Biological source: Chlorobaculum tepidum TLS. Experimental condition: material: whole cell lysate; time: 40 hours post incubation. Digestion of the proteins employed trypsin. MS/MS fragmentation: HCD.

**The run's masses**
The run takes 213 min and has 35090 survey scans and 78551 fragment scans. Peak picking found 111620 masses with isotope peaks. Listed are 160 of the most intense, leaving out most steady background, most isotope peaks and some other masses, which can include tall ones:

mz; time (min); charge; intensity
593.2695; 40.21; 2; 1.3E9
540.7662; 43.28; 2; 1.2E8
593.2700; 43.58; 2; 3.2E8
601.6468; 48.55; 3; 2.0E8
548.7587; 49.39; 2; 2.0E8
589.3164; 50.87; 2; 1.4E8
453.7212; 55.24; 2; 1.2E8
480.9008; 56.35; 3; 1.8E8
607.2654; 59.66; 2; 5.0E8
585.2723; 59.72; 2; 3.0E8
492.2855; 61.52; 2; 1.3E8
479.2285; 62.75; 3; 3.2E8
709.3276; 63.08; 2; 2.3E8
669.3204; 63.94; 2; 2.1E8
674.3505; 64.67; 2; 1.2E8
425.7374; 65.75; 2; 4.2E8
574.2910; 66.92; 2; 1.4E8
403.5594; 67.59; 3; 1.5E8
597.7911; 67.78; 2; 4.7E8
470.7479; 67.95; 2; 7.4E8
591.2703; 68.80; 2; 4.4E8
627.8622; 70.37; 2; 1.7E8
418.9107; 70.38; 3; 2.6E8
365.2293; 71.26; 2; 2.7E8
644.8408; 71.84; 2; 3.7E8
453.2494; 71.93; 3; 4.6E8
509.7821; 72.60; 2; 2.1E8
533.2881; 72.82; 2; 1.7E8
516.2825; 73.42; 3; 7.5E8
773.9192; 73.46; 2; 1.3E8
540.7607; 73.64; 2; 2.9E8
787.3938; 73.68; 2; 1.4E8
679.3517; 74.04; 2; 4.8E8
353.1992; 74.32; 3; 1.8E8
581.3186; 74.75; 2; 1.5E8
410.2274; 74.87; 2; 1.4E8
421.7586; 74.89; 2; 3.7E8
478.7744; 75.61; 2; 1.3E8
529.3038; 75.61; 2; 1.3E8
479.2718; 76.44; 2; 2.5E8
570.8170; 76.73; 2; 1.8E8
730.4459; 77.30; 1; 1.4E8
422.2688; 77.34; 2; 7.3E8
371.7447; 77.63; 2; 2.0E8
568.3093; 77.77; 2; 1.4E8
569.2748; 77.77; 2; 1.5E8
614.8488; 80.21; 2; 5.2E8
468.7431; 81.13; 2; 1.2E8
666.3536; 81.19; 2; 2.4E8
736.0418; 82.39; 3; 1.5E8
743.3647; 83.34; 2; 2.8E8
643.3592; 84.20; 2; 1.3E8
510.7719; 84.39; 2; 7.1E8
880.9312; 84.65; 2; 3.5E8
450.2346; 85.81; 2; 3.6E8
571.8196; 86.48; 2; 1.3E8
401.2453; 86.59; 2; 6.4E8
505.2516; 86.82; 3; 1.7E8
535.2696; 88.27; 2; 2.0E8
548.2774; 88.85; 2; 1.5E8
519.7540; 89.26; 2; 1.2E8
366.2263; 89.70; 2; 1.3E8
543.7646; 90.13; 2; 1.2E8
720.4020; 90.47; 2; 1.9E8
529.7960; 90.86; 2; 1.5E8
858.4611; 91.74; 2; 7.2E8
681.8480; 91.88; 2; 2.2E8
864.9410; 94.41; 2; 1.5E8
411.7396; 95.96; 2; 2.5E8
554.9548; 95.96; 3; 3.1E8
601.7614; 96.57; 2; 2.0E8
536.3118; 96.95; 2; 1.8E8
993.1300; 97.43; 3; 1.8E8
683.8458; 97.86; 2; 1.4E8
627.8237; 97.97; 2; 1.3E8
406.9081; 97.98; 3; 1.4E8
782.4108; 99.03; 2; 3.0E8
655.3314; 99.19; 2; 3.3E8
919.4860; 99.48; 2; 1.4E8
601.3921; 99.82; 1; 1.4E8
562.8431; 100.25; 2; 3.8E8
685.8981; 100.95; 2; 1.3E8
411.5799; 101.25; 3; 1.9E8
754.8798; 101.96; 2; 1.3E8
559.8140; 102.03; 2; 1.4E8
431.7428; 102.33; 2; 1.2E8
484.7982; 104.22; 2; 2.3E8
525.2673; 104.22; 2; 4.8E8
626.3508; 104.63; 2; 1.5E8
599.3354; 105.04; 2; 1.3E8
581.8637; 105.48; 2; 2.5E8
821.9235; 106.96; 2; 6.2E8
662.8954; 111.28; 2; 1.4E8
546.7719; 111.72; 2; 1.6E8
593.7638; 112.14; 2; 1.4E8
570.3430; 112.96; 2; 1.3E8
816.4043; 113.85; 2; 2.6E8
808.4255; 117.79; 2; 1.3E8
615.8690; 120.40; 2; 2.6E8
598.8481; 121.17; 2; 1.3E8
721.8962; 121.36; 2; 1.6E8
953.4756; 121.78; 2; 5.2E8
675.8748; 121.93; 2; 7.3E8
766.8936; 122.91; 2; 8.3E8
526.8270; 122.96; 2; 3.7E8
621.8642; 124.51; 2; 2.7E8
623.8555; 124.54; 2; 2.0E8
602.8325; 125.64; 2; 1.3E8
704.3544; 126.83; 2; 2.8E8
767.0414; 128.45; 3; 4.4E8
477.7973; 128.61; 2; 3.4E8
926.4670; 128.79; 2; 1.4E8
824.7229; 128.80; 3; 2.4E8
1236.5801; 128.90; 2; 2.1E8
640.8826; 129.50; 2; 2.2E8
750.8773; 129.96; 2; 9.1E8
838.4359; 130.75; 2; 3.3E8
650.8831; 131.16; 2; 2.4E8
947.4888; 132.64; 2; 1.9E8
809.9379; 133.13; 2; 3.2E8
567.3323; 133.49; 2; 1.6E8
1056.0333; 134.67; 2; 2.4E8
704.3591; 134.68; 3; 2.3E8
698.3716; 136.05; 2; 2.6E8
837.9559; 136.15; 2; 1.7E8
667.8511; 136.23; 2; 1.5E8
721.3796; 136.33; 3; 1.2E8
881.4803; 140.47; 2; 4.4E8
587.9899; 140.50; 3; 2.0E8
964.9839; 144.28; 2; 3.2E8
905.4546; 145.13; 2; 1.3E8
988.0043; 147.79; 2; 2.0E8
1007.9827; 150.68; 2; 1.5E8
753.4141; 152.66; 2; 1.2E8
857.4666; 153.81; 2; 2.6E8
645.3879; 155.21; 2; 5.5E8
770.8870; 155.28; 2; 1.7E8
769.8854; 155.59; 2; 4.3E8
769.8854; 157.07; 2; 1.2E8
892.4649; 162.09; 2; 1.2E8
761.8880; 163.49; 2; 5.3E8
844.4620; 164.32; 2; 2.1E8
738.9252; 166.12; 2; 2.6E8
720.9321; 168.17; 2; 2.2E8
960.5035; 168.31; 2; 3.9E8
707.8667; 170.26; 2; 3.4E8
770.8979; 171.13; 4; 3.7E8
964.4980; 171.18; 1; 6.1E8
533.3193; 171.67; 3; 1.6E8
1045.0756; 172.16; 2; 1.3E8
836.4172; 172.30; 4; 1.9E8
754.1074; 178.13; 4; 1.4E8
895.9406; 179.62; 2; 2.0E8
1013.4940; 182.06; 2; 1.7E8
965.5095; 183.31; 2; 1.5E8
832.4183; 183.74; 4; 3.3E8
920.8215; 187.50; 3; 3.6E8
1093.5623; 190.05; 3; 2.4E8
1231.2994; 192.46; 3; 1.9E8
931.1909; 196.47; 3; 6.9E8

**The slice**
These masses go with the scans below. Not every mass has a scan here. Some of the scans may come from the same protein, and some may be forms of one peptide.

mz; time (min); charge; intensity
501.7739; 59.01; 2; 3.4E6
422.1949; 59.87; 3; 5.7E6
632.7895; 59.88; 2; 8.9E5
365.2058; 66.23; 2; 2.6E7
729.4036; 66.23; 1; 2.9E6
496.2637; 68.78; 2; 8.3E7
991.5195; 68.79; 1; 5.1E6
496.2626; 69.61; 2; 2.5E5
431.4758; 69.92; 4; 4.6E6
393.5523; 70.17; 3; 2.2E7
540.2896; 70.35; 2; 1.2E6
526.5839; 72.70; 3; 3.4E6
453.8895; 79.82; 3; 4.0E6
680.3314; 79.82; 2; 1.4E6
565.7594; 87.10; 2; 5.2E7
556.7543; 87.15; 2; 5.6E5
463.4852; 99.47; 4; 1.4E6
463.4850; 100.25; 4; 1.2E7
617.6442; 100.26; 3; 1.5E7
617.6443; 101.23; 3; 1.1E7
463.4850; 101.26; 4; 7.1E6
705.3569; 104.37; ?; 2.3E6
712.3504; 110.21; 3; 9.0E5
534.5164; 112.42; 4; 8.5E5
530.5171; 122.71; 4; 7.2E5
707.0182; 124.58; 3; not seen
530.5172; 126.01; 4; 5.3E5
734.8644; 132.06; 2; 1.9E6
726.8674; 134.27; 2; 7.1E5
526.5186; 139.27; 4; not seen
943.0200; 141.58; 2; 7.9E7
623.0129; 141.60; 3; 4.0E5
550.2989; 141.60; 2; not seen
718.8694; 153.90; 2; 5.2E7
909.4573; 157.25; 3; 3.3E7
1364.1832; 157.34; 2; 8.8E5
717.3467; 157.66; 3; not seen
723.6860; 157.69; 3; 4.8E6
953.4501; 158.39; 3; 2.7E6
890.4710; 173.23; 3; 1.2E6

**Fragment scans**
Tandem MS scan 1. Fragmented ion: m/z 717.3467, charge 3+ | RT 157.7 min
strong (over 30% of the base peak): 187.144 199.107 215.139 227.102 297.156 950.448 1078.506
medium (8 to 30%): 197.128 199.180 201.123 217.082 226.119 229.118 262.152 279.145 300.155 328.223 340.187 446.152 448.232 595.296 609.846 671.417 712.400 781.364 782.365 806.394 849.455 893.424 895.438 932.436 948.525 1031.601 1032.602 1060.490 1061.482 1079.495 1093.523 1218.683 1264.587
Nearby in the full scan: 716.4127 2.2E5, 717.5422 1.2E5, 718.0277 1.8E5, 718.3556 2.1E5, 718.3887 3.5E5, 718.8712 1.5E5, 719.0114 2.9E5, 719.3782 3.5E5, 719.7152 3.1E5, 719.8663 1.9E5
Possible identities:
  TLLLDGGDTWQGSGT[-18.0106]AFWSR (80%)
  TLLLDGGDTWQGS[-18.0106]GTAFWSR (10%)
Protein: Sulfur oxidation protein SoxB (soxB, Q8KDM5)
Identified fragments under the best match:
m/z 187.14: a2
m/z 197.13: b2-H2O
m/z 201.12: int. LD-CO
m/z 215.14: b2
m/z 217.08: int. DT
m/z 229.12: int. LD
m/z 262.15: y2
m/z 328.22: b3
m/z 448.23: y3
m/z 595.30: y4
m/z 806.39: y7
m/z 893.42: y8
m/z 932.44: y9-H2O
m/z 950.45: y9
m/z 1060.49: y10-H2O
m/z 1061.48: y10-NH3
m/z 1078.51: y10
m/z 1264.59: y11

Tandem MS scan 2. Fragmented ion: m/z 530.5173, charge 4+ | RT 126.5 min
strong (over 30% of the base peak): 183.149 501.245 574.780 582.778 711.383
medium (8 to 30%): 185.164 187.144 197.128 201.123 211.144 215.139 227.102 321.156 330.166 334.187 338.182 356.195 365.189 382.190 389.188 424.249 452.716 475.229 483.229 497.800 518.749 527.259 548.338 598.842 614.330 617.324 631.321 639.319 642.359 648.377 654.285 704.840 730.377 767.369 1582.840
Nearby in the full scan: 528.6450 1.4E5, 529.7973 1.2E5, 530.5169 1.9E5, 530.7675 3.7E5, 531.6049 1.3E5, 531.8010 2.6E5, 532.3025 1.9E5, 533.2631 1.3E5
Possible identities:
  LMHITDTHAQLM[+15.9949]PIYYR (65%)
  LM[+15.9949]HITDTHAQLMPIYYR (35%)
Protein: Sulfur oxidation protein SoxB (soxB, Q8KDM5)
Identified fragments under the best match:
m/z 183.15: int. PI-CO
m/z 187.14: int. IT-CO
m/z 197.13: int. IT-H2O
m/z 211.14: int. PI
m/z 215.14: int. IT
m/z 321.16: y2-NH3
m/z 330.17: int. ITD
m/z 338.18: y2
m/z 356.20: y5++
m/z 382.19: b3
m/z 389.19: int. QLM[+15.9949]
m/z 475.23: b8++
m/z 501.25: y3
m/z 574.78: b10++
m/z 614.33: y4
m/z 631.32: b11++
m/z 704.84: b12++
m/z 711.38: y5

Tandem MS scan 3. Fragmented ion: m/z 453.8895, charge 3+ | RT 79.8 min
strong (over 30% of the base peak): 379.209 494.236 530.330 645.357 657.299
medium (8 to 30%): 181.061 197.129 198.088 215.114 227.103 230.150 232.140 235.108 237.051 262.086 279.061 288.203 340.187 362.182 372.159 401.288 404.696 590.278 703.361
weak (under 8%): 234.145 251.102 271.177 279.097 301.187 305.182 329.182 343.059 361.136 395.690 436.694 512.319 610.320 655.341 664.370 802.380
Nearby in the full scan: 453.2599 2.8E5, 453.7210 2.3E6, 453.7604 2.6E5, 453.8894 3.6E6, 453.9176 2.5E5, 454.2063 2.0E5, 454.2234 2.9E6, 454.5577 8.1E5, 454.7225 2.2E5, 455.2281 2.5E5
Possible identities:
  TKASSDLYDFGR (99%)
Protein: Sulfur oxidation protein SoxB (soxB, Q8KDM5)
Identified fragments:
m/z 215.11: y2-NH3
m/z 230.15: b2
m/z 232.14: y2
m/z 251.10: int. YD-CO
m/z 279.10: int. YD
m/z 301.19: b3
m/z 361.14: int. ASSD
m/z 362.18: y3-NH3
m/z 379.21: y3
m/z 494.24: y4
m/z 590.28: b6
m/z 657.30: y5
m/z 703.36: b7

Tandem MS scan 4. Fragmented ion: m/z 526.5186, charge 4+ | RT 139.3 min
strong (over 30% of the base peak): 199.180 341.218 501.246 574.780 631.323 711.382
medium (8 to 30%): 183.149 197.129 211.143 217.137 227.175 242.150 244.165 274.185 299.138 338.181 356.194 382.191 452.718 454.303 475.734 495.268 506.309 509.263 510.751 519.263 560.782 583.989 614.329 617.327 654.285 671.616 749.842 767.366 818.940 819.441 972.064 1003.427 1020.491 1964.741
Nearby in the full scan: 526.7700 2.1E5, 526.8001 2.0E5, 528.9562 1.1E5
Possible identities:
  LMHITDTHAQLMPIYYR (99%)
Protein: Sulfur oxidation protein SoxB (soxB, Q8KDM5)
Identified fragments:
m/z 183.15: int. PI-CO
m/z 211.14: int. PI
m/z 217.14: a2
m/z 242.15: int. QL
m/z 338.18: y2
m/z 356.19: y5++
m/z 382.19: b3
m/z 501.25: y3
m/z 510.75: b9++
m/z 574.78: b10++
m/z 614.33: y4
m/z 631.32: b11++
m/z 711.38: y5
m/z 1020.49: b9

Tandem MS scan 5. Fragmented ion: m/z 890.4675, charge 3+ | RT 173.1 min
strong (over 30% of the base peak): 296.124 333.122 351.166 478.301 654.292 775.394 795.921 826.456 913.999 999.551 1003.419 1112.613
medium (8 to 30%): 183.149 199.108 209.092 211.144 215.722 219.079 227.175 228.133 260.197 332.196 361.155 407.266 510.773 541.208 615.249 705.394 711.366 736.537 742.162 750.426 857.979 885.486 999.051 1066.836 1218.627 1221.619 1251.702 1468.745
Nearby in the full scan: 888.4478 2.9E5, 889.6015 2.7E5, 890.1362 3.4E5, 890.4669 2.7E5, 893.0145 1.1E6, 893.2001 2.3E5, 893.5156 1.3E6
Possible identities:
  EPSMNLGLGSAFGRPPHLVTEAFLK via the M+1 peak (90%)
Protein: Sulfur oxidation protein SoxB (soxB, Q8KDM5)
Identified fragments:
m/z 199.11: a2
m/z 209.09: b2-H2O
m/z 228.13: int. GLG
m/z 260.20: y2
m/z 296.12: b3-H2O
m/z 332.20: int. AFL
m/z 333.12: int. SMN
m/z 407.27: y3
m/z 478.30: y4
m/z 541.21: b5-H2O
m/z 654.29: b6-H2O
m/z 885.49: y16++
m/z 914.00: y17++
m/z 999.05: y19++
m/z 999.55: y19++ iso1
m/z 1112.61: y21++
m/z 1251.70: y11

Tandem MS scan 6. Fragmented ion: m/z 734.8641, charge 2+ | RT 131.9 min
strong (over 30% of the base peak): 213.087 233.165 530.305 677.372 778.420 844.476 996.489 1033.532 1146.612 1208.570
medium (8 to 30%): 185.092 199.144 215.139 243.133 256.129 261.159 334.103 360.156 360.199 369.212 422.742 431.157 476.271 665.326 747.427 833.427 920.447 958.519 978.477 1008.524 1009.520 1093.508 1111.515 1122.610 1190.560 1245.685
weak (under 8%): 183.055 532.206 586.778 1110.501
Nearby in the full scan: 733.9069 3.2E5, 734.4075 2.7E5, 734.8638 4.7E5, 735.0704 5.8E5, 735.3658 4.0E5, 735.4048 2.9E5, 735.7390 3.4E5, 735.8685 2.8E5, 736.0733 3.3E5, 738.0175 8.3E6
Possible identities:
  FIPDW[+31.9898]TFGINAR (90%)
Protein: Sulfur oxidation protein SoxB (soxB, Q8KDM5)
Identified fragments:
m/z 185.09: int. PD-CO
m/z 213.09: int. PD
m/z 233.17: a2
m/z 261.16: b2
m/z 334.10: int. DW[+31.9898]
m/z 360.20: y3
m/z 431.16: int. PDW[+31.9898]
m/z 530.31: y5
m/z 532.21: int. PDW[+31.9898]T
m/z 677.37: y6
m/z 778.42: y7
m/z 978.48: y8-H2O
m/z 996.49: y8
m/z 1093.51: y9-H2O
m/z 1111.52: y9
m/z 1190.56: y10-H2O
m/z 1208.57: y10

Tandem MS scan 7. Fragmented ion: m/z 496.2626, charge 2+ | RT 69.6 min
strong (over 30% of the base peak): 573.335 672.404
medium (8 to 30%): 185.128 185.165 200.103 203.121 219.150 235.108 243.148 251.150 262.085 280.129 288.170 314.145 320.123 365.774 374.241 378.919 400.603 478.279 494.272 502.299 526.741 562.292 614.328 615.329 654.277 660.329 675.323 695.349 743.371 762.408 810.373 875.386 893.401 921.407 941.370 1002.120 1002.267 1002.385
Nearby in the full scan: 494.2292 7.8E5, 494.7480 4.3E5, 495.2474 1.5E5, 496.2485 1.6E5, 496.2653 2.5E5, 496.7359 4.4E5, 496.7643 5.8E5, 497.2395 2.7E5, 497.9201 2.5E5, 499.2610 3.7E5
Possible identities:
  GDFVAQNIK (98%)
Protein: Sulfur oxidation protein SoxB (soxB, Q8KDM5)
Identified fragments:
m/z 314.15: int. AQN
m/z 320.12: b3
m/z 374.24: y3
m/z 502.30: y4
m/z 573.34: y5
m/z 672.40: y6
Likely co-fragmented peptide: HLVQPTDSNGYVR, charge 3, m/z 495.92; its peaks: b2 251.15, b4 478.28, y4 494.27, y6 695.35, y7 810.37

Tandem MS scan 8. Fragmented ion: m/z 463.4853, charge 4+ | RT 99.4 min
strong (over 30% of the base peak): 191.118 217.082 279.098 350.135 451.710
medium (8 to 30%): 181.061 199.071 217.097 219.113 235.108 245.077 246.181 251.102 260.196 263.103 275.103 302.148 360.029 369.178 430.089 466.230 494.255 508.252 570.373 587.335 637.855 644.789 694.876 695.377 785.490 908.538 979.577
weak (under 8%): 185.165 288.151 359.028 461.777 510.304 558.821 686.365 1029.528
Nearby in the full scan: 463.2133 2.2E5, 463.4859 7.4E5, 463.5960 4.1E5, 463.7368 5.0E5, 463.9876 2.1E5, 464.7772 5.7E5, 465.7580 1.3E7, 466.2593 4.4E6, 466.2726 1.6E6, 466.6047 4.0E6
Possible identities:
  AFDENTGHAFRPYVVK (99%)
Protein: Sulfur oxidation protein SoxB (soxB, Q8KDM5)
Identified fragments:
m/z 191.12: a2
m/z 219.11: b2
m/z 246.18: y2
m/z 558.82: y9++
m/z 587.34: y10++
m/z 637.86: y11++
m/z 686.37: y12-NH3++
m/z 694.88: y12++
m/z 695.38: y12++ iso1
m/z 908.54: y7
m/z 979.58: y8

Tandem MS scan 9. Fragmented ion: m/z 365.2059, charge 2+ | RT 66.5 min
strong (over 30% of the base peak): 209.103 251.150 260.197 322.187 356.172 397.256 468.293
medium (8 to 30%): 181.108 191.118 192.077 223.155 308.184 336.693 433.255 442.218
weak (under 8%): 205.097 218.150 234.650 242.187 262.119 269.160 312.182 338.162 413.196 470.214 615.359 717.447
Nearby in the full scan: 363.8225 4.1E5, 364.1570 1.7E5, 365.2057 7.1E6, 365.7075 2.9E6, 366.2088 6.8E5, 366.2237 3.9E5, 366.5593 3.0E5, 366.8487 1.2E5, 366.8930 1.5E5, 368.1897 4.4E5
Possible identities:
  GGFAHLK (99%)
Protein: Sulfur oxidation protein SoxB (soxB, Q8KDM5)
Identified fragments:
m/z 234.65: y4++
m/z 242.19: y2-H2O
m/z 260.20: y2
m/z 262.12: b3
m/z 308.18: y5++
m/z 322.19: int. AHL
m/z 336.69: y6++
m/z 356.17: int. FAH
m/z 397.26: y3
m/z 413.20: int. GFAH
m/z 442.22: a5
m/z 468.29: y4
m/z 470.21: b5
m/z 615.36: y5

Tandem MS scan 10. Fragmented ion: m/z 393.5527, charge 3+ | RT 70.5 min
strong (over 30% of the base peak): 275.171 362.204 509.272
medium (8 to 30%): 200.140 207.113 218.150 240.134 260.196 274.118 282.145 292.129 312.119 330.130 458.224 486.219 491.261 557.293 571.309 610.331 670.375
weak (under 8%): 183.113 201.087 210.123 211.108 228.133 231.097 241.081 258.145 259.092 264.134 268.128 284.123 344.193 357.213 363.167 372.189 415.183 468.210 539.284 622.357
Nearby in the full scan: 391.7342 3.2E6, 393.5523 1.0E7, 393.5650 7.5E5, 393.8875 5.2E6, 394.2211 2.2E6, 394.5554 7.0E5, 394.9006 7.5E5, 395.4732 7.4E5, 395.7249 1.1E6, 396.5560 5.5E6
Possible identities:
  VKEEALFSGAK (99%)
Protein: Sulfur oxidation protein SoxB (soxB, Q8KDM5)
Identified fragments:
m/z 200.14: y2-H2O
m/z 201.09: int. EA
m/z 218.15: y2
m/z 231.10: int. EE-CO
m/z 241.08: int. EE-H2O
m/z 258.15: y3-NH3
m/z 259.09: int. EE
m/z 274.12: int. FSG-H2O
m/z 275.17: y3
m/z 292.13: int. FSG
m/z 312.12: int. EEA-H2O
m/z 330.13: int. EEA
m/z 344.19: y4-H2O
m/z 357.21: b3
m/z 362.20: y4
m/z 363.17: int. FSGA
m/z 458.22: int. KEEA
m/z 491.26: y5-H2O
m/z 509.27: y5
m/z 539.28: b5-H2O
m/z 557.29: b5
m/z 622.36: y6
m/z 670.38: b6

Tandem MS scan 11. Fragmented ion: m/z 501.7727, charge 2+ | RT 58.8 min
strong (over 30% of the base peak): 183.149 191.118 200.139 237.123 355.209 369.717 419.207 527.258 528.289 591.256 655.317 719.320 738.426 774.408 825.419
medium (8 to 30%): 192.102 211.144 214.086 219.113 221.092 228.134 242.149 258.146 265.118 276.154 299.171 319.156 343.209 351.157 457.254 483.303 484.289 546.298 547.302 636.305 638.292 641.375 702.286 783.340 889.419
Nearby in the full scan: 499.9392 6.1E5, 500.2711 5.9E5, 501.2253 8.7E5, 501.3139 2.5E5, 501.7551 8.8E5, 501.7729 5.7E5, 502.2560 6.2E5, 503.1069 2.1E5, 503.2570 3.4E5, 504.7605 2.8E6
Possible identities:
  YTPIANPAR (99%)
Protein: Sulfur oxidation protein SoxB (soxB, Q8KDM5)
Identified fragments:
m/z 237.12: a2
m/z 265.12: b2
m/z 299.17: int. IAN
m/z 343.21: y3
m/z 369.72: y7++
m/z 457.25: y4
m/z 528.29: y5
m/z 546.30: b5
m/z 641.38: y6
m/z 738.43: y7

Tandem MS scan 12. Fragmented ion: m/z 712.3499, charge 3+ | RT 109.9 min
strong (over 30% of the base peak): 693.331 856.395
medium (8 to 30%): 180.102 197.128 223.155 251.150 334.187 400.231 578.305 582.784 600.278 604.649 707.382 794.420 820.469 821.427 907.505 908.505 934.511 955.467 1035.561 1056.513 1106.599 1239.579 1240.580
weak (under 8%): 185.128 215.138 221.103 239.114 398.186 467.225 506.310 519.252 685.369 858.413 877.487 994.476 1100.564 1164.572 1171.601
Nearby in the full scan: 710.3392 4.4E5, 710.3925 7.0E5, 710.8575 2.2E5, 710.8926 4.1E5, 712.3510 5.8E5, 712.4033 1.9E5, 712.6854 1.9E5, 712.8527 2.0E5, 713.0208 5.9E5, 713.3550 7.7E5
Possible identities:
  LM[+15.9949]HITDTHAQLM[+15.9949]PIYYR (60%)
Protein: Sulfur oxidation protein SoxB (soxB, Q8KDM5), if the peptide is right
Identified fragments:
m/z 197.13: b2-CH4SO
m/z 334.19: b3-CH4SO
m/z 398.19: b3
m/z 582.78: b10++
m/z 794.42: y6-CH4SO
m/z 858.41: y6
m/z 907.51: y7-CH4SO
m/z 908.51: y7-CH4SO iso1
m/z 1035.56: y8-CH4SO
m/z 1106.60: y9-CH4SO
Likely co-fragmented peptide: IGVVHGSGIGGM[+15.9949]TVYDQQFR, charge 3, m/z 713.02; its peaks: b5 506.31, y4 578.31, y5 693.33, b8 707.38, b9 820.47, y6 856.40, b10 877.49, b11 934.51, y7 955.47, y8 1056.51

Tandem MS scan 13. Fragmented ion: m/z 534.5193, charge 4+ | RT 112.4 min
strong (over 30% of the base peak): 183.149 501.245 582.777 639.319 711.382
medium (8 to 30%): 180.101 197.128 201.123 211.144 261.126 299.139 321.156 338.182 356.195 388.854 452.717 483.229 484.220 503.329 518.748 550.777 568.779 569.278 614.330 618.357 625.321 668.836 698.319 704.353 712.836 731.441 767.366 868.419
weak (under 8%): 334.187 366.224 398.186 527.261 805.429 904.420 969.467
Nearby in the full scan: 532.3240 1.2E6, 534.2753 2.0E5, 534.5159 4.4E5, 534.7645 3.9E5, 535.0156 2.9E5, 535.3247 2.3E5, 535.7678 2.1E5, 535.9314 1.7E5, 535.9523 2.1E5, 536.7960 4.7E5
Relative to scan 4, this peptide measures about 32.00 Da heavier. Shared peaks include that scan's y2, y3, y4, y5 and y5++.
Possible identities:
  LM[+15.9949]HITDTHAQLM[+15.9949]PIYYR (90%)
Protein: Sulfur oxidation protein SoxB (soxB, Q8KDM5)
Identified fragments:
m/z 183.15: int. PI-CO
m/z 197.13: b2-CH4SO
m/z 211.14: int. PI
m/z 261.13: b2
m/z 321.16: y2-NH3
m/z 334.19: b3-CH4SO
m/z 338.18: y2
m/z 356.20: y5++
m/z 388.85: b10+++
m/z 398.19: b3
m/z 483.23: b8++
m/z 484.22: y3-NH3
m/z 501.25: y3
m/z 518.75: b9++
m/z 582.78: b10++
m/z 614.33: y4
m/z 639.32: b11++
m/z 711.38: y5
m/z 712.84: b12++

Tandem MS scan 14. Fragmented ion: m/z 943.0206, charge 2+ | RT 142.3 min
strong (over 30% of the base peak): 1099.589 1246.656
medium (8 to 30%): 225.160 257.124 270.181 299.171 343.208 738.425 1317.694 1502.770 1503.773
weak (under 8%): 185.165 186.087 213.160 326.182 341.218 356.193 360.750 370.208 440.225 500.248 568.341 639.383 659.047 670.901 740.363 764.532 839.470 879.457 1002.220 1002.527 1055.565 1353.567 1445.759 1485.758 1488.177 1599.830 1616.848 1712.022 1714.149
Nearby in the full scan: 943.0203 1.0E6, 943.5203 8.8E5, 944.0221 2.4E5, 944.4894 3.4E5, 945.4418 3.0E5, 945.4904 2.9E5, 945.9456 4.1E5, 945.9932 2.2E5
Possible identities:
  VAVIGQAFPYTPIANPAR (99%)
Protein: Sulfur oxidation protein SoxB (soxB, Q8KDM5)
Identified fragments:
m/z 185.17: int. VI-CO
m/z 186.09: int. GQ
m/z 213.16: int. VI
m/z 257.12: int. GQA
m/z 270.18: b3
m/z 299.17: int. IGQ
m/z 326.18: y3-NH3
m/z 341.22: int. AVIG
m/z 343.21: y3
m/z 370.21: int. IGQA
m/z 440.23: y4-NH3
m/z 568.34: b6
m/z 639.38: b7
m/z 738.43: y7
m/z 839.47: y8
m/z 1002.53: y9
m/z 1099.59: y10
m/z 1246.66: y11
m/z 1317.69: y12
m/z 1445.76: y13
m/z 1485.76: y14-NH3
m/z 1502.77: y14
m/z 1503.77: y14 iso1

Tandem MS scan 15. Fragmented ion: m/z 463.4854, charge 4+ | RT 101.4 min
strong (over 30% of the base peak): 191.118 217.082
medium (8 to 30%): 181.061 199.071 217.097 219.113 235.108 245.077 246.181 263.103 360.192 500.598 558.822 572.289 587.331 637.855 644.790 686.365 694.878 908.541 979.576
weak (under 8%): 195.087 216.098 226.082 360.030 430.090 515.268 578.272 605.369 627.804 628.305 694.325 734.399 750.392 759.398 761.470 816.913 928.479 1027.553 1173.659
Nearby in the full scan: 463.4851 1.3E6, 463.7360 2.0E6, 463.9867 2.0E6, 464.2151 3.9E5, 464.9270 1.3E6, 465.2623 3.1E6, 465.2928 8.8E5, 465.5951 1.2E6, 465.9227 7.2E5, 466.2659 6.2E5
Same precursor as scan 8, but 2 min later. The peaks in common include that scan's b2, y2, y7, y8, y9++, y10++, y11++ and y12++.
Possible identities:
  AFDENTGHAFRPYVVK (99%)
Protein: Sulfur oxidation protein SoxB (soxB, Q8KDM5)
Identified fragments:
m/z 191.12: a2
m/z 195.09: int. GH
m/z 216.10: int. NT
m/z 217.08: int. DE-CO
m/z 219.11: b2
m/z 235.11: int. FD-CO
m/z 245.08: int. DE
m/z 246.18: y2
m/z 263.10: int. FD
m/z 360.19: int. PYV
m/z 558.82: y9++
m/z 587.33: y10++
m/z 605.37: y5
m/z 637.86: y11++
m/z 686.37: y12-NH3++
m/z 694.88: y12++
m/z 750.39: y13-H2O++
m/z 759.40: y13++
m/z 761.47: y6
m/z 816.91: y14++
m/z 908.54: y7
m/z 979.58: y8
m/z 1173.66: y10

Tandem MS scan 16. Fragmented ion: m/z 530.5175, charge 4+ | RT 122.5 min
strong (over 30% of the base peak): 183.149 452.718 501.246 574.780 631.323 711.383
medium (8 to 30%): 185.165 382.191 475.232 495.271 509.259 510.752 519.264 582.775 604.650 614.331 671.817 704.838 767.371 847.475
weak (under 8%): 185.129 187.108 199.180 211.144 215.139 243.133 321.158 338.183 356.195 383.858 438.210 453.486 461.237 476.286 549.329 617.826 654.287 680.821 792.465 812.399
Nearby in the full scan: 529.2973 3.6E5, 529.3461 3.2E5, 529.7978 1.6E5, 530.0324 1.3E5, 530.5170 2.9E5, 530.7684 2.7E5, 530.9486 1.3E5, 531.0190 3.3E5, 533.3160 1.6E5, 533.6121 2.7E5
Relative to scan 13, the neutral mass is about 16.01 Da lighter. The peaks in common include scan 13's y2, y3, y4, y5 and y5++. Moved by the same mass, divided by the ion's charge: that scan's b8++ to 475.23, b9++ to 510.75, b10++ to 574.78, b11++ to 631.32, b12++ to 704.84.
Possible identities:
  LMHITDTHAQLM[+15.9949]PIYYR (99%)
Protein: Sulfur oxidation protein SoxB (soxB, Q8KDM5)
Identified fragments:
m/z 183.15: int. PI-CO
m/z 211.14: int. PI
m/z 215.14: int. IT
m/z 321.16: y2-NH3
m/z 338.18: y2
m/z 356.20: y5++
m/z 382.19: b3
m/z 438.21: int. THAQ
m/z 475.23: b8++
m/z 495.27: b4
m/z 501.25: y3
m/z 510.75: b9++
m/z 574.78: b10++
m/z 614.33: y4
m/z 631.32: b11++
m/z 704.84: b12++
m/z 711.38: y5
m/z 812.40: b7

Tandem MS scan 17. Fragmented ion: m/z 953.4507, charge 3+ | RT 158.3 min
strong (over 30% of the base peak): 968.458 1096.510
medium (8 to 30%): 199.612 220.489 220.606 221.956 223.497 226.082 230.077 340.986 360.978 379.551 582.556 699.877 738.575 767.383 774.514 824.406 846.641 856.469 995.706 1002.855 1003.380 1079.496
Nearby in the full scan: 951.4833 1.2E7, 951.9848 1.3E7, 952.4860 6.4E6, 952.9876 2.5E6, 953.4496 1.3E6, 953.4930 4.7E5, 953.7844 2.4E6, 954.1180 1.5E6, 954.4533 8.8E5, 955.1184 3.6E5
Possible identities:
  GDFGADKTLLLDGGDTWQGSGTAFWSR (60%)
Protein: Sulfur oxidation protein SoxB (soxB, Q8KDM5), if the peptide is right
Identified fragments:
m/z 230.08: int. DGG
m/z 767.38: y6
m/z 824.41: y7
m/z 968.46: y9
m/z 1079.50: y10-NH3
m/z 1096.51: y10

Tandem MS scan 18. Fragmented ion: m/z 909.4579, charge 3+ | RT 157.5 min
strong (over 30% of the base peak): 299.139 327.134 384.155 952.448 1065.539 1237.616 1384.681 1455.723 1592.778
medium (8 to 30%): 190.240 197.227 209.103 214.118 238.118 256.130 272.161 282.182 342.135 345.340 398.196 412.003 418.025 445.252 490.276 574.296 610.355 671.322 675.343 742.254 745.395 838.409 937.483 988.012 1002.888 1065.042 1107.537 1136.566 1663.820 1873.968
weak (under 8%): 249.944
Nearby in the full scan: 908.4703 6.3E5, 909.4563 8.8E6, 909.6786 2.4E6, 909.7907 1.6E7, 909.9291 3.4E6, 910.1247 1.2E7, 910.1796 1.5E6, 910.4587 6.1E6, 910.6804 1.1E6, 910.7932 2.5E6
Possible identities:
  YYGITPGTPLAHAFTAINYTEAAQR (99%)
Protein: Sulfur oxidation protein SoxB (soxB, Q8KDM5)
Identified fragments:
m/z 209.10: int. AH
m/z 238.12: int. TPG-H2O
m/z 256.13: int. TPG
m/z 272.16: int. GIT
m/z 282.18: int. PLA
m/z 299.14: a2
m/z 327.13: b2
m/z 384.16: b3
m/z 445.25: y4
m/z 490.28: int. PLAHA
m/z 574.30: y5
m/z 675.34: y6
m/z 838.41: y7
m/z 937.48: y17++
m/z 952.45: y8
m/z 988.01: y18++
m/z 1065.04: y20++
m/z 1065.54: y9
m/z 1136.57: y10
m/z 1237.62: y11
m/z 1384.68: y12
m/z 1455.72: y13
m/z 1592.78: y14
m/z 1663.82: y15
m/z 1873.97: y17

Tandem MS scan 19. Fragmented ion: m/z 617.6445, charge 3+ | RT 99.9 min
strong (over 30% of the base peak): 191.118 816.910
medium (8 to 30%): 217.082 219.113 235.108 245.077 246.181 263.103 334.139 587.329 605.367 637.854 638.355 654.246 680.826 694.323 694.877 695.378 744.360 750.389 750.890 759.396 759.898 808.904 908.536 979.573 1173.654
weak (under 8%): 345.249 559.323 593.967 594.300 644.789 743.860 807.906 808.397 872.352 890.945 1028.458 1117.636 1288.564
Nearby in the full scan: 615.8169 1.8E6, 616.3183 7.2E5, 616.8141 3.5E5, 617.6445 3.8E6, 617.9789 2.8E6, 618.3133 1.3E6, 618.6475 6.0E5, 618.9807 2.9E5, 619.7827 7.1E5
Same neutral mass as scan 8, in a different charge state. Shared peaks include scan 8's b2, y2, y7, y8, y10++, y11++ and y12++.
Possible identities:
  AFDENTGHAFRPYVVK (99%)
Protein: Sulfur oxidation protein SoxB (soxB, Q8KDM5)
Identified fragments:
m/z 191.12: a2
m/z 217.08: int. DE-CO
m/z 219.11: b2
m/z 235.11: int. FD-CO
m/z 245.08: int. DE
m/z 246.18: y2
m/z 263.10: int. FD
m/z 334.14: b3
m/z 345.25: y3
m/z 587.33: y10++
m/z 593.97: y15+++
m/z 594.30: y15+++ iso1
m/z 605.37: y5
m/z 637.85: y11++
m/z 694.88: y12++
m/z 695.38: y12++ iso1
m/z 750.39: y13-H2O++
m/z 750.89: y13-NH3++
m/z 759.40: y13++
m/z 759.90: y13++ iso1
m/z 807.91: y14-H2O++
m/z 808.40: y14-NH3++
m/z 808.90: y14-NH3++ iso1
m/z 816.91: y14++
m/z 872.35: b8
m/z 908.54: y7
m/z 979.57: y8
m/z 1173.65: y10

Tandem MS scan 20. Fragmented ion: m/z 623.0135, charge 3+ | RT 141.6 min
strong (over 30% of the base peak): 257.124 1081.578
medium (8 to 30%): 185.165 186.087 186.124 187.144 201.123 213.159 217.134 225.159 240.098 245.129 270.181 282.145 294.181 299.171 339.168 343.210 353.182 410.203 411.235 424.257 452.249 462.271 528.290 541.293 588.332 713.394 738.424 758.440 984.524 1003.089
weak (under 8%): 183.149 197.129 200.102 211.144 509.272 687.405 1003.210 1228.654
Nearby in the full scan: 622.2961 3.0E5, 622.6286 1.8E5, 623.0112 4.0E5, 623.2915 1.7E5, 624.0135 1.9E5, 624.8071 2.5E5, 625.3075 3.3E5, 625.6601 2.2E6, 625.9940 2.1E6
Possible identities:
  VAVIGQAFPYT[-18.0106]PIANPAR (40%)
Protein: Sulfur oxidation protein SoxB (soxB, Q8KDM5), if the peptide is right
Identified fragments:
m/z 257.12: int. GQA
m/z 270.18: b3
m/z 294.18: int. T[-18.0106]PI
m/z 299.17: int. IGQ
m/z 343.21: y3
m/z 411.24: y8++
m/z 528.29: y5
m/z 541.29: y10++
m/z 738.42: y7
m/z 984.52: y9
m/z 1081.58: y10
m/z 1228.65: y11

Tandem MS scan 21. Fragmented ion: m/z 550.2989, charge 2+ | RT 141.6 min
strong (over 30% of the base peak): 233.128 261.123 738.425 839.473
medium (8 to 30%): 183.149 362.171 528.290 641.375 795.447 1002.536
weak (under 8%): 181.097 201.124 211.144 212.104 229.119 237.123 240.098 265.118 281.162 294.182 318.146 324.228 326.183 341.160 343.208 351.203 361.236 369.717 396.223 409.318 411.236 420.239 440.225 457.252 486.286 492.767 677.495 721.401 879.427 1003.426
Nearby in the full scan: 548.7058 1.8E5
Against scan 11, this peptide measures about 97.05 Da heavier. Shared peaks include that scan's y3, y4, y5, y6, y7 and y7++. Shifted by that mass: that scan's b2 to 362.17 (b3 here).
Possible identities:
  PYTPIANPAR (99%)
Protein: Sulfur oxidation protein SoxB (soxB, Q8KDM5)
Identified fragments:
m/z 183.15: int. PI-CO
m/z 211.14: int. PI
m/z 212.10: int. NP
m/z 233.13: a2
m/z 237.12: int. YT-CO
m/z 261.12: b2
m/z 265.12: int. YT
m/z 326.18: y3-NH3
m/z 343.21: y3
m/z 362.17: b3
m/z 369.72: y7++
m/z 396.22: int. PIAN
m/z 411.24: y8-H2O++
m/z 420.24: y8++
m/z 440.23: y4-NH3
m/z 457.25: y4
m/z 492.77: y9-H2O++
m/z 528.29: y5
m/z 641.38: y6
m/z 721.40: y7-NH3
m/z 738.43: y7
m/z 839.47: y8
m/z 1002.54: y9

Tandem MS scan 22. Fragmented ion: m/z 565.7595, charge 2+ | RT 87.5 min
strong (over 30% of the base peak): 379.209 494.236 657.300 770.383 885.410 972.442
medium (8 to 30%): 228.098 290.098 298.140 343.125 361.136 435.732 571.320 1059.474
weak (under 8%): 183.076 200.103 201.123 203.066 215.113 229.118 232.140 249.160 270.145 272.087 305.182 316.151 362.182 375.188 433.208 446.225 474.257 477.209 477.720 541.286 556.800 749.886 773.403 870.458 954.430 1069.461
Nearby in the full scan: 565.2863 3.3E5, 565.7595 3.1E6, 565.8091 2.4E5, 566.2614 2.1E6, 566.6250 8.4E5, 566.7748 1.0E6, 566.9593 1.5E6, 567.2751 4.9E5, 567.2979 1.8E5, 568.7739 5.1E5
Compared with scan 3, this peptide measures about 229.14 Da lighter. Shared peaks include that scan's y2, y3, y4 and y5. Moved by the same mass: scan 3's b6 to 361.14 (b4 here).
Possible identities:
  ASSDLYDFGR (99%)
Protein: Sulfur oxidation protein SoxB (soxB, Q8KDM5)
Identified fragments:
m/z 201.12: int. DL-CO
m/z 203.07: int. SD
m/z 215.11: y2-NH3
m/z 228.10: b3-H2O
m/z 229.12: int. DL
m/z 232.14: y2
m/z 272.09: int. SSD-H2O
m/z 290.10: int. SSD
m/z 298.14: int. SDL-H2O
m/z 316.15: int. SDL
m/z 343.13: b4-H2O
m/z 361.14: b4
m/z 362.18: y3-NH3
m/z 379.21: y3
m/z 477.21: y4-NH3
m/z 477.72: y8-H2O++
m/z 494.24: y4
m/z 657.30: y5
m/z 770.38: y6
m/z 885.41: y7
m/z 954.43: y8-H2O
m/z 972.44: y8
m/z 1059.47: y9

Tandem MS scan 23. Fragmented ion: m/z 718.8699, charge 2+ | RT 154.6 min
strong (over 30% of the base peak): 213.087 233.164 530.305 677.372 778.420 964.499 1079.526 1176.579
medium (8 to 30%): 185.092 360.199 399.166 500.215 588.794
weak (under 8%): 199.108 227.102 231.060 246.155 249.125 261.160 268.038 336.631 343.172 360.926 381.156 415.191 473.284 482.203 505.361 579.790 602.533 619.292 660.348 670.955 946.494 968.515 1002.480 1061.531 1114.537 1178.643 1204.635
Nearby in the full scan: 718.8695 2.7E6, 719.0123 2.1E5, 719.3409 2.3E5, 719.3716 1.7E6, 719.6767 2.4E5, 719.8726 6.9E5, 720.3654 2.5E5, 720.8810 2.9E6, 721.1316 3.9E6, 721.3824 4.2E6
Relative to scan 6, this peptide measures about 31.99 Da lighter. Shared peaks include scan 6's b2, y3, y5, y6 and y7. Moved by the same mass: that scan's y8 to 964.50, y9 to 1079.53, y10 to 1176.58.
Possible identities:
  FIPDWTFGINAR (99%)
Protein: Sulfur oxidation protein SoxB (soxB, Q8KDM5)
Identified fragments:
m/z 185.09: int. PD-CO
m/z 213.09: int. PD
m/z 233.16: a2
m/z 246.16: y2
m/z 249.13: int. TF
m/z 261.16: b2
m/z 343.17: y3-NH3
m/z 360.20: y3
m/z 399.17: int. PDW
m/z 473.28: y4
m/z 500.22: int. PDWT
m/z 530.31: y5
m/z 579.79: y10-H2O++
m/z 588.79: y10++
m/z 660.35: y6-NH3
m/z 677.37: y6
m/z 778.42: y7
m/z 946.49: y8-H2O
m/z 964.50: y8
m/z 1079.53: y9
m/z 1176.58: y10

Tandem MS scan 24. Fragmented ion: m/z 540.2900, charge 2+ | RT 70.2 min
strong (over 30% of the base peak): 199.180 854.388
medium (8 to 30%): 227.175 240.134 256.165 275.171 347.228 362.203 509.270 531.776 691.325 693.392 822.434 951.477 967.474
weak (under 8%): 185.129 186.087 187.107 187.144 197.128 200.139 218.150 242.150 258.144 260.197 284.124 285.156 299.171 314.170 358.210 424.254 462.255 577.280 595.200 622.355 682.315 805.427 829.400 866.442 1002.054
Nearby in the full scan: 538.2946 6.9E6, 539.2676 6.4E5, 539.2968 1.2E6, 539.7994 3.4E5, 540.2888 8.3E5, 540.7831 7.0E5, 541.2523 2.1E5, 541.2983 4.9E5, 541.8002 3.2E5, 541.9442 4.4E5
Against scan 10, this peptide measures about 99.07 Da lighter. Shared peaks include that scan's y2, y3, y4, y5 and y6. Moved by the same mass: scan 10's b3 to 258.14 (b2 here).
Possible identities:
  KEEALFSGAK (99%)
Protein: Sulfur oxidation protein SoxB (soxB, Q8KDM5)
Identified fragments:
m/z 200.14: y2-H2O
m/z 218.15: y2
m/z 240.13: b2-H2O
m/z 258.14: b2
m/z 275.17: y3
m/z 314.17: int. EAL
m/z 362.20: y4
m/z 509.27: y5
m/z 531.78: precursor-NH3++
m/z 622.36: y6
m/z 693.39: y7
m/z 822.43: y8
m/z 951.48: y9

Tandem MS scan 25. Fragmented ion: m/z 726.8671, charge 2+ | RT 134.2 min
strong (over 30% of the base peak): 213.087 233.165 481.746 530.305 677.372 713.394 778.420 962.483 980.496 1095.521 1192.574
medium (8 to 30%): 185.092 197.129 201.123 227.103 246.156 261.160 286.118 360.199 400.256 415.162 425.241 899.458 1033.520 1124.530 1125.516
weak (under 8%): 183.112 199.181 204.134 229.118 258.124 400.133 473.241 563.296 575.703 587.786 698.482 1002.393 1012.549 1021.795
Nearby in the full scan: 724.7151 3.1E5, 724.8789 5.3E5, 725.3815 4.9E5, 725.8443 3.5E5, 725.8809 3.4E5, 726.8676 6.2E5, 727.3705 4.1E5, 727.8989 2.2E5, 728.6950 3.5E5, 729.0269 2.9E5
Against scan 23, the neutral mass is about 15.99 Da heavier. The peaks in common include scan 23's b2, y2, y3, y5, y6 and y7. Shifted by that mass: that scan's y8 to 980.50, y9 to 1095.52, y10 to 1192.57.
Possible identities:
  FIPDW[+15.9949]TFGINAR (90%)
Protein: Sulfur oxidation protein SoxB (soxB, Q8KDM5)
Identified fragments:
m/z 185.09: int. PD-CO
m/z 213.09: int. PD
m/z 233.17: a2
m/z 246.16: y2
m/z 261.16: b2
m/z 360.20: y3
m/z 415.16: int. PDW[+15.9949]
m/z 473.24: b4
m/z 481.75: y8-H2O++
m/z 530.31: y5
m/z 587.79: y10-H2O++
m/z 677.37: y6
m/z 778.42: y7
m/z 962.48: y8-H2O
m/z 980.50: y8
m/z 1095.52: y9
m/z 1192.57: y10

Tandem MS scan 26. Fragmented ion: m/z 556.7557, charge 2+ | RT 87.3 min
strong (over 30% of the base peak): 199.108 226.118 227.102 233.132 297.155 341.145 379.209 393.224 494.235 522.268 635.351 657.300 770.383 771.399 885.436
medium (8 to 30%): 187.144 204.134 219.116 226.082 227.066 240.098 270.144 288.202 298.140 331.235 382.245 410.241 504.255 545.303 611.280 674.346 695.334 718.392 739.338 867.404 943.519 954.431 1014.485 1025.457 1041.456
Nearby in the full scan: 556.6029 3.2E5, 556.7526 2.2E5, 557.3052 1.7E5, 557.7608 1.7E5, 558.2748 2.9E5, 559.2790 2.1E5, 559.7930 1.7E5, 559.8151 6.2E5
Relative to scan 22, the neutral mass is about 18.01 Da lighter. The peaks in common include scan 22's y3, y4, y5 and y6. Moved by the same mass: that scan's y7 to 867.40, y8 to 954.43, y9 to 1041.46.
Possible identities:
  ASSD[-18.0106]LYDFGR (85%)
Protein: Sulfur oxidation protein SoxB (soxB, Q8KDM5)
Identified fragments:
m/z 298.14: int. SD[-18.0106]L
m/z 379.21: y3
m/z 494.24: y4
m/z 657.30: y5
m/z 770.38: y6
m/z 867.40: y7
m/z 954.43: y8
m/z 1041.46: y9

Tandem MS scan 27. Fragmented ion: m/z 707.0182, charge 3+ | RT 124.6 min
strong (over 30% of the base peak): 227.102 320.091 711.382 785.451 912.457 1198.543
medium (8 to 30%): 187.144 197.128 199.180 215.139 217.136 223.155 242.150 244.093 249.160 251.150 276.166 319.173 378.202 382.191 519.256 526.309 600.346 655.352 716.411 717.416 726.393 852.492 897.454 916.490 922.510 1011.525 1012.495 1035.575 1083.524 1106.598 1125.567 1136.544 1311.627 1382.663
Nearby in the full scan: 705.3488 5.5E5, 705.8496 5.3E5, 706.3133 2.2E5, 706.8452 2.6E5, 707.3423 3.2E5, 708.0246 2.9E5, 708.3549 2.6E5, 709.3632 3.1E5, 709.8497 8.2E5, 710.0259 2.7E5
Possible identities:
  LMHITDTHAQLM[+15.9949]PIYYR (60%)
Protein: Sulfur oxidation protein SoxB (soxB, Q8KDM5), if the peptide is right
Identified fragments:
m/z 217.14: a2
m/z 382.19: b3
m/z 711.38: y5
m/z 1106.60: y9-CH4SO

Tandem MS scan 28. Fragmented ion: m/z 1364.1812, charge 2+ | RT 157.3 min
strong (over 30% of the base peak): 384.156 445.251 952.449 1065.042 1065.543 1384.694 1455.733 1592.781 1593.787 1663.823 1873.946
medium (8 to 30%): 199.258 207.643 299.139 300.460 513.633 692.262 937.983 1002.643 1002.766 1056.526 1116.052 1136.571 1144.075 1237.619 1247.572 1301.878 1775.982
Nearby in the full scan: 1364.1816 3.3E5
Possible identities:
  YYGITPGTPLAHAFTAINYTEAAQR via the M+1 peak (99%)
Protein: Sulfur oxidation protein SoxB (soxB, Q8KDM5)
Identified fragments:
m/z 299.14: a2
m/z 384.16: b3
m/z 445.25: y4
m/z 952.45: y8
m/z 1056.53: y20-NH3++
m/z 1065.04: y20++
m/z 1065.54: y9
m/z 1136.57: y10
m/z 1237.62: y11
m/z 1384.69: y12
m/z 1455.73: y13
m/z 1592.78: y14
m/z 1593.79: y14 iso1
m/z 1663.82: y15
m/z 1873.95: y17

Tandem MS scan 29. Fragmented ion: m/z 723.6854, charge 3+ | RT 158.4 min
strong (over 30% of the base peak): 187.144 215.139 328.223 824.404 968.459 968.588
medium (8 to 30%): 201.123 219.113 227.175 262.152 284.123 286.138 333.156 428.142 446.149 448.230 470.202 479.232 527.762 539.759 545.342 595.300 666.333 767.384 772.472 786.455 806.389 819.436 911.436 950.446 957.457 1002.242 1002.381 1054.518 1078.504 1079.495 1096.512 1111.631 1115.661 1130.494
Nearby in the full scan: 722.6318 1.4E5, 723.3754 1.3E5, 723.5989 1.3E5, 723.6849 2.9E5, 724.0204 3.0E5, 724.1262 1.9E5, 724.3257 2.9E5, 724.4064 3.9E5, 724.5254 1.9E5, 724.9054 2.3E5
Possible identities:
  TLLLDGGDTWQGSGTAFWSR via the M+1 peak (99%)
Protein: Sulfur oxidation protein SoxB (soxB, Q8KDM5)
Identified fragments:
m/z 187.14: a2
m/z 215.14: b2
m/z 219.11: int. AF
m/z 227.18: int. LL
m/z 262.15: y2
m/z 286.14: int. LDG
m/z 328.22: b3
m/z 448.23: y3
m/z 539.76: y10-H2O++
m/z 595.30: y4
m/z 666.33: y5
m/z 767.38: y6
m/z 806.39: y7-H2O
m/z 824.40: y7
m/z 911.44: y8
m/z 950.45: y9-H2O
m/z 968.46: y9
m/z 1054.52: b10-H2O
m/z 1078.50: y10-H2O
m/z 1079.50: y10-NH3
m/z 1096.51: y10

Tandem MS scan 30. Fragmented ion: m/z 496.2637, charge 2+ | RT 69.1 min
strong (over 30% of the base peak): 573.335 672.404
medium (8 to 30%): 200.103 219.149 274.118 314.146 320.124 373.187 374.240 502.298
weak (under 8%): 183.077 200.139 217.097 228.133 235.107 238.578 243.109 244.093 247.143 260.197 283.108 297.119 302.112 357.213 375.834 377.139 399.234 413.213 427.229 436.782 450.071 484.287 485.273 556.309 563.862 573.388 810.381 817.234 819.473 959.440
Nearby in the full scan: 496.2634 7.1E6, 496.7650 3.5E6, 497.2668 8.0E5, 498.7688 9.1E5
Same precursor as scan 7. Shared peaks include scan 7's b3, y3, y4, y5 and y6.
Possible identities:
  GDFVAQNIK (99%)
Protein: Sulfur oxidation protein SoxB (soxB, Q8KDM5)
Identified fragments:
m/z 200.10: int. AQ
m/z 200.14: int. NI-CO
m/z 219.15: int. FV-CO
m/z 228.13: int. NI
m/z 243.11: int. QN
m/z 247.14: int. FV
m/z 260.20: y2
m/z 302.11: b3-H2O
m/z 314.15: int. AQN
m/z 320.12: b3
m/z 357.21: y3-NH3
m/z 374.24: y3
m/z 413.21: int. VAQN
m/z 427.23: int. AQNI
m/z 484.29: y4-H2O
m/z 485.27: y4-NH3
m/z 502.30: y4
m/z 556.31: y5-NH3
m/z 573.34: y5
m/z 672.40: y6
m/z 819.47: y7

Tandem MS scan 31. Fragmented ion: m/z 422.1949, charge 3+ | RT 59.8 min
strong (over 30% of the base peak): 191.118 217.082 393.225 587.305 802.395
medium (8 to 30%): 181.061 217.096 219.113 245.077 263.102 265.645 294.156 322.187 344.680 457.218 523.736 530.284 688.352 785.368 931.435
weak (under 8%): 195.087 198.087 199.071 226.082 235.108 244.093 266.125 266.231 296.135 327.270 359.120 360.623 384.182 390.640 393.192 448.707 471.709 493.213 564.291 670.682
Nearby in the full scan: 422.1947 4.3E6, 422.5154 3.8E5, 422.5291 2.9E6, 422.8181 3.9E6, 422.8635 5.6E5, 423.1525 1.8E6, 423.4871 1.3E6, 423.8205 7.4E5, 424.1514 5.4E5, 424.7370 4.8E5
Against scan 19, the neutral mass is about 586.35 Da lighter. Recurring here: scan 19's b2. Moved by the same mass, divided by the ion's charge: scan 19's y7 to 322.19 (y2 here), y8 to 393.23 (y3 here), y10 to 587.31 (y5 here), y10++ to 294.16 (y5++ here), y11++ to 344.68 (y6++ here).
Possible identities:
  AFDENTGHAFR (99%)
Protein: Sulfur oxidation protein SoxB (soxB, Q8KDM5)
Identified fragments:
m/z 191.12: a2
m/z 195.09: int. GH
m/z 217.08: int. DE-CO
m/z 219.11: b2
m/z 226.08: int. EN-H2O
m/z 235.11: int. FD-CO
m/z 244.09: int. EN
m/z 245.08: int. DE
m/z 263.10: int. FD
m/z 265.65: y4++
m/z 266.13: int. GHA
m/z 294.16: y5++
m/z 296.14: int. TGH
m/z 322.19: y2
m/z 344.68: y6++
m/z 359.12: int. DEN
m/z 393.19: y7-NH3++
m/z 393.23: y3
m/z 457.22: y8-H2O++
m/z 523.74: y9++
m/z 530.28: y4
m/z 587.31: y5
m/z 688.35: y6
m/z 785.37: y7-NH3
m/z 802.40: y7
m/z 931.44: y8

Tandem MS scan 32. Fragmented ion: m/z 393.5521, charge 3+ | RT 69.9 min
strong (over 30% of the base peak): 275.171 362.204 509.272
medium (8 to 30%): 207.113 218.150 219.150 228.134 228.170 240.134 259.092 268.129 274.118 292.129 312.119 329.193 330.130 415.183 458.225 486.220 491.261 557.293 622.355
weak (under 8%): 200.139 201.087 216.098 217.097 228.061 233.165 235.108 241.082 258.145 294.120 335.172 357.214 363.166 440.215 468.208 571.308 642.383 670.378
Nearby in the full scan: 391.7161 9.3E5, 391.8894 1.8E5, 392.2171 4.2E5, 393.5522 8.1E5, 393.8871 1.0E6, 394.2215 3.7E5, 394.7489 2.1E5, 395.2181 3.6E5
The same precursor as scan 10. Recurring here: scan 10's b3, b5, b6, y2, y3, y4, y5 and y6.
Possible identities:
  VKEEALFSGAK (99%)
Protein: Sulfur oxidation protein SoxB (soxB, Q8KDM5)
Identified fragments:
m/z 200.14: y2-H2O
m/z 201.09: int. EA
m/z 207.11: int. FS-CO
m/z 216.10: int. SGA
m/z 217.10: int. FS-H2O
m/z 218.15: y2
m/z 228.17: b2
m/z 235.11: int. FS
m/z 241.08: int. EE-H2O
m/z 258.15: y3-NH3
m/z 259.09: int. EE
m/z 274.12: int. FSG-H2O
m/z 275.17: y3
m/z 292.13: int. FSG
m/z 312.12: int. EEA-H2O
m/z 330.13: int. EEA
m/z 357.21: b3
m/z 362.20: y4
m/z 363.17: int. FSGA
m/z 458.23: int. KEEA
m/z 491.26: y5-H2O
m/z 509.27: y5
m/z 557.29: b5
m/z 622.36: y6
m/z 642.38: a6
m/z 670.38: b6

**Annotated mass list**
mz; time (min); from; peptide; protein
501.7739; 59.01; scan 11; YTPIANPAR; soxB
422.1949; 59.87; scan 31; AFDENTGHAFR; soxB
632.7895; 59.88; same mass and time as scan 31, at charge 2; AFDENTGHAFR; soxB
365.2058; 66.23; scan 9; GGFAHLK; soxB
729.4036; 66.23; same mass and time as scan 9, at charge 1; GGFAHLK; soxB
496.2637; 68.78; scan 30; GDFVAQNIK; soxB
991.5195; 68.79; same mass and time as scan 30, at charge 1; GDFVAQNIK; soxB
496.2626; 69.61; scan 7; GDFVAQNIK; soxB
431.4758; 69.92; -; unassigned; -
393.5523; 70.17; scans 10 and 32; VKEEALFSGAK; soxB
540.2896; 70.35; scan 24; KEEALFSGAK; soxB
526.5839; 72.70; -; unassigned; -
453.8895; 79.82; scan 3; TKASSDLYDFGR; soxB
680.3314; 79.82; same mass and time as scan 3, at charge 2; TKASSDLYDFGR; soxB
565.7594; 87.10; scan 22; ASSDLYDFGR; soxB
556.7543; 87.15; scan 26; ASSD[-18.0106]LYDFGR; soxB
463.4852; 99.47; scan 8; AFDENTGHAFRPYVVK; soxB
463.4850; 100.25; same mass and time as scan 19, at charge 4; AFDENTGHAFRPYVVK; soxB
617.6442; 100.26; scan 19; AFDENTGHAFRPYVVK; soxB
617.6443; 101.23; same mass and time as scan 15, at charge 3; AFDENTGHAFRPYVVK; soxB
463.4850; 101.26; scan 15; AFDENTGHAFRPYVVK; soxB
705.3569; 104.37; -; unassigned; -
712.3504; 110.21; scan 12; LM[+15.9949]HITDTHAQLM[+15.9949]PIYYR (uncertain); soxB, if the peptide is right
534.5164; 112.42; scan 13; LM[+15.9949]HITDTHAQLM[+15.9949]PIYYR; soxB
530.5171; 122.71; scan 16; LMHITDTHAQLM[+15.9949]PIYYR; soxB
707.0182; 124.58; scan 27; LMHITDTHAQLM[+15.9949]PIYYR (uncertain); soxB, if the peptide is right
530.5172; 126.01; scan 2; LMHITDTHAQLM[+15.9949]PIYYR (site uncertain); soxB
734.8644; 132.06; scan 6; FIPDW[+31.9898]TFGINAR; soxB
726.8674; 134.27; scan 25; FIPDW[+15.9949]TFGINAR; soxB
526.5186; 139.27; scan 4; LMHITDTHAQLMPIYYR; soxB
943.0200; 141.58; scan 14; VAVIGQAFPYTPIANPAR; soxB
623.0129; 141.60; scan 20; VAVIGQAFPYT[-18.0106]PIANPAR (only a guess); soxB, if the peptide is right
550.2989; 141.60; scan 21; PYTPIANPAR; soxB
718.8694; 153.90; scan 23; FIPDWTFGINAR; soxB
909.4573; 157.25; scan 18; YYGITPGTPLAHAFTAINYTEAAQR; soxB
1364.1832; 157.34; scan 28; YYGITPGTPLAHAFTAINYTEAAQR via the M+1 peak; soxB
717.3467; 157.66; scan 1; TLLLDGGDTWQGSGT[-18.0106]AFWSR (site uncertain); soxB
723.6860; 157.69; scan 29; TLLLDGGDTWQGSGTAFWSR via the M+1 peak; soxB
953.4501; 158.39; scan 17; GDFGADKTLLLDGGDTWQGSGTAFWSR (uncertain); soxB, if the peptide is right
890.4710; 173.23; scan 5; EPSMNLGLGSAFGRPPHLVTEAFLK via the M+1 peak; soxB

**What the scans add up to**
- Scans 1, 2, 3, 4, 5, 6, 7, 8, 9, 10, 11, 13, 14, 15, 16, 18, 19, 21, 22, 23, 24, 25, 26, 28, 29, 30, 31 and 32: 16 peptides of Sulfur oxidation protein SoxB (soxB, Q8KDM5). These scans cover residues 60-71, 77-143, 148-154, 169-188, 226-261 and 268-297 of its 616 residues. Scans 12, 17, 20 and 27 may belong here too.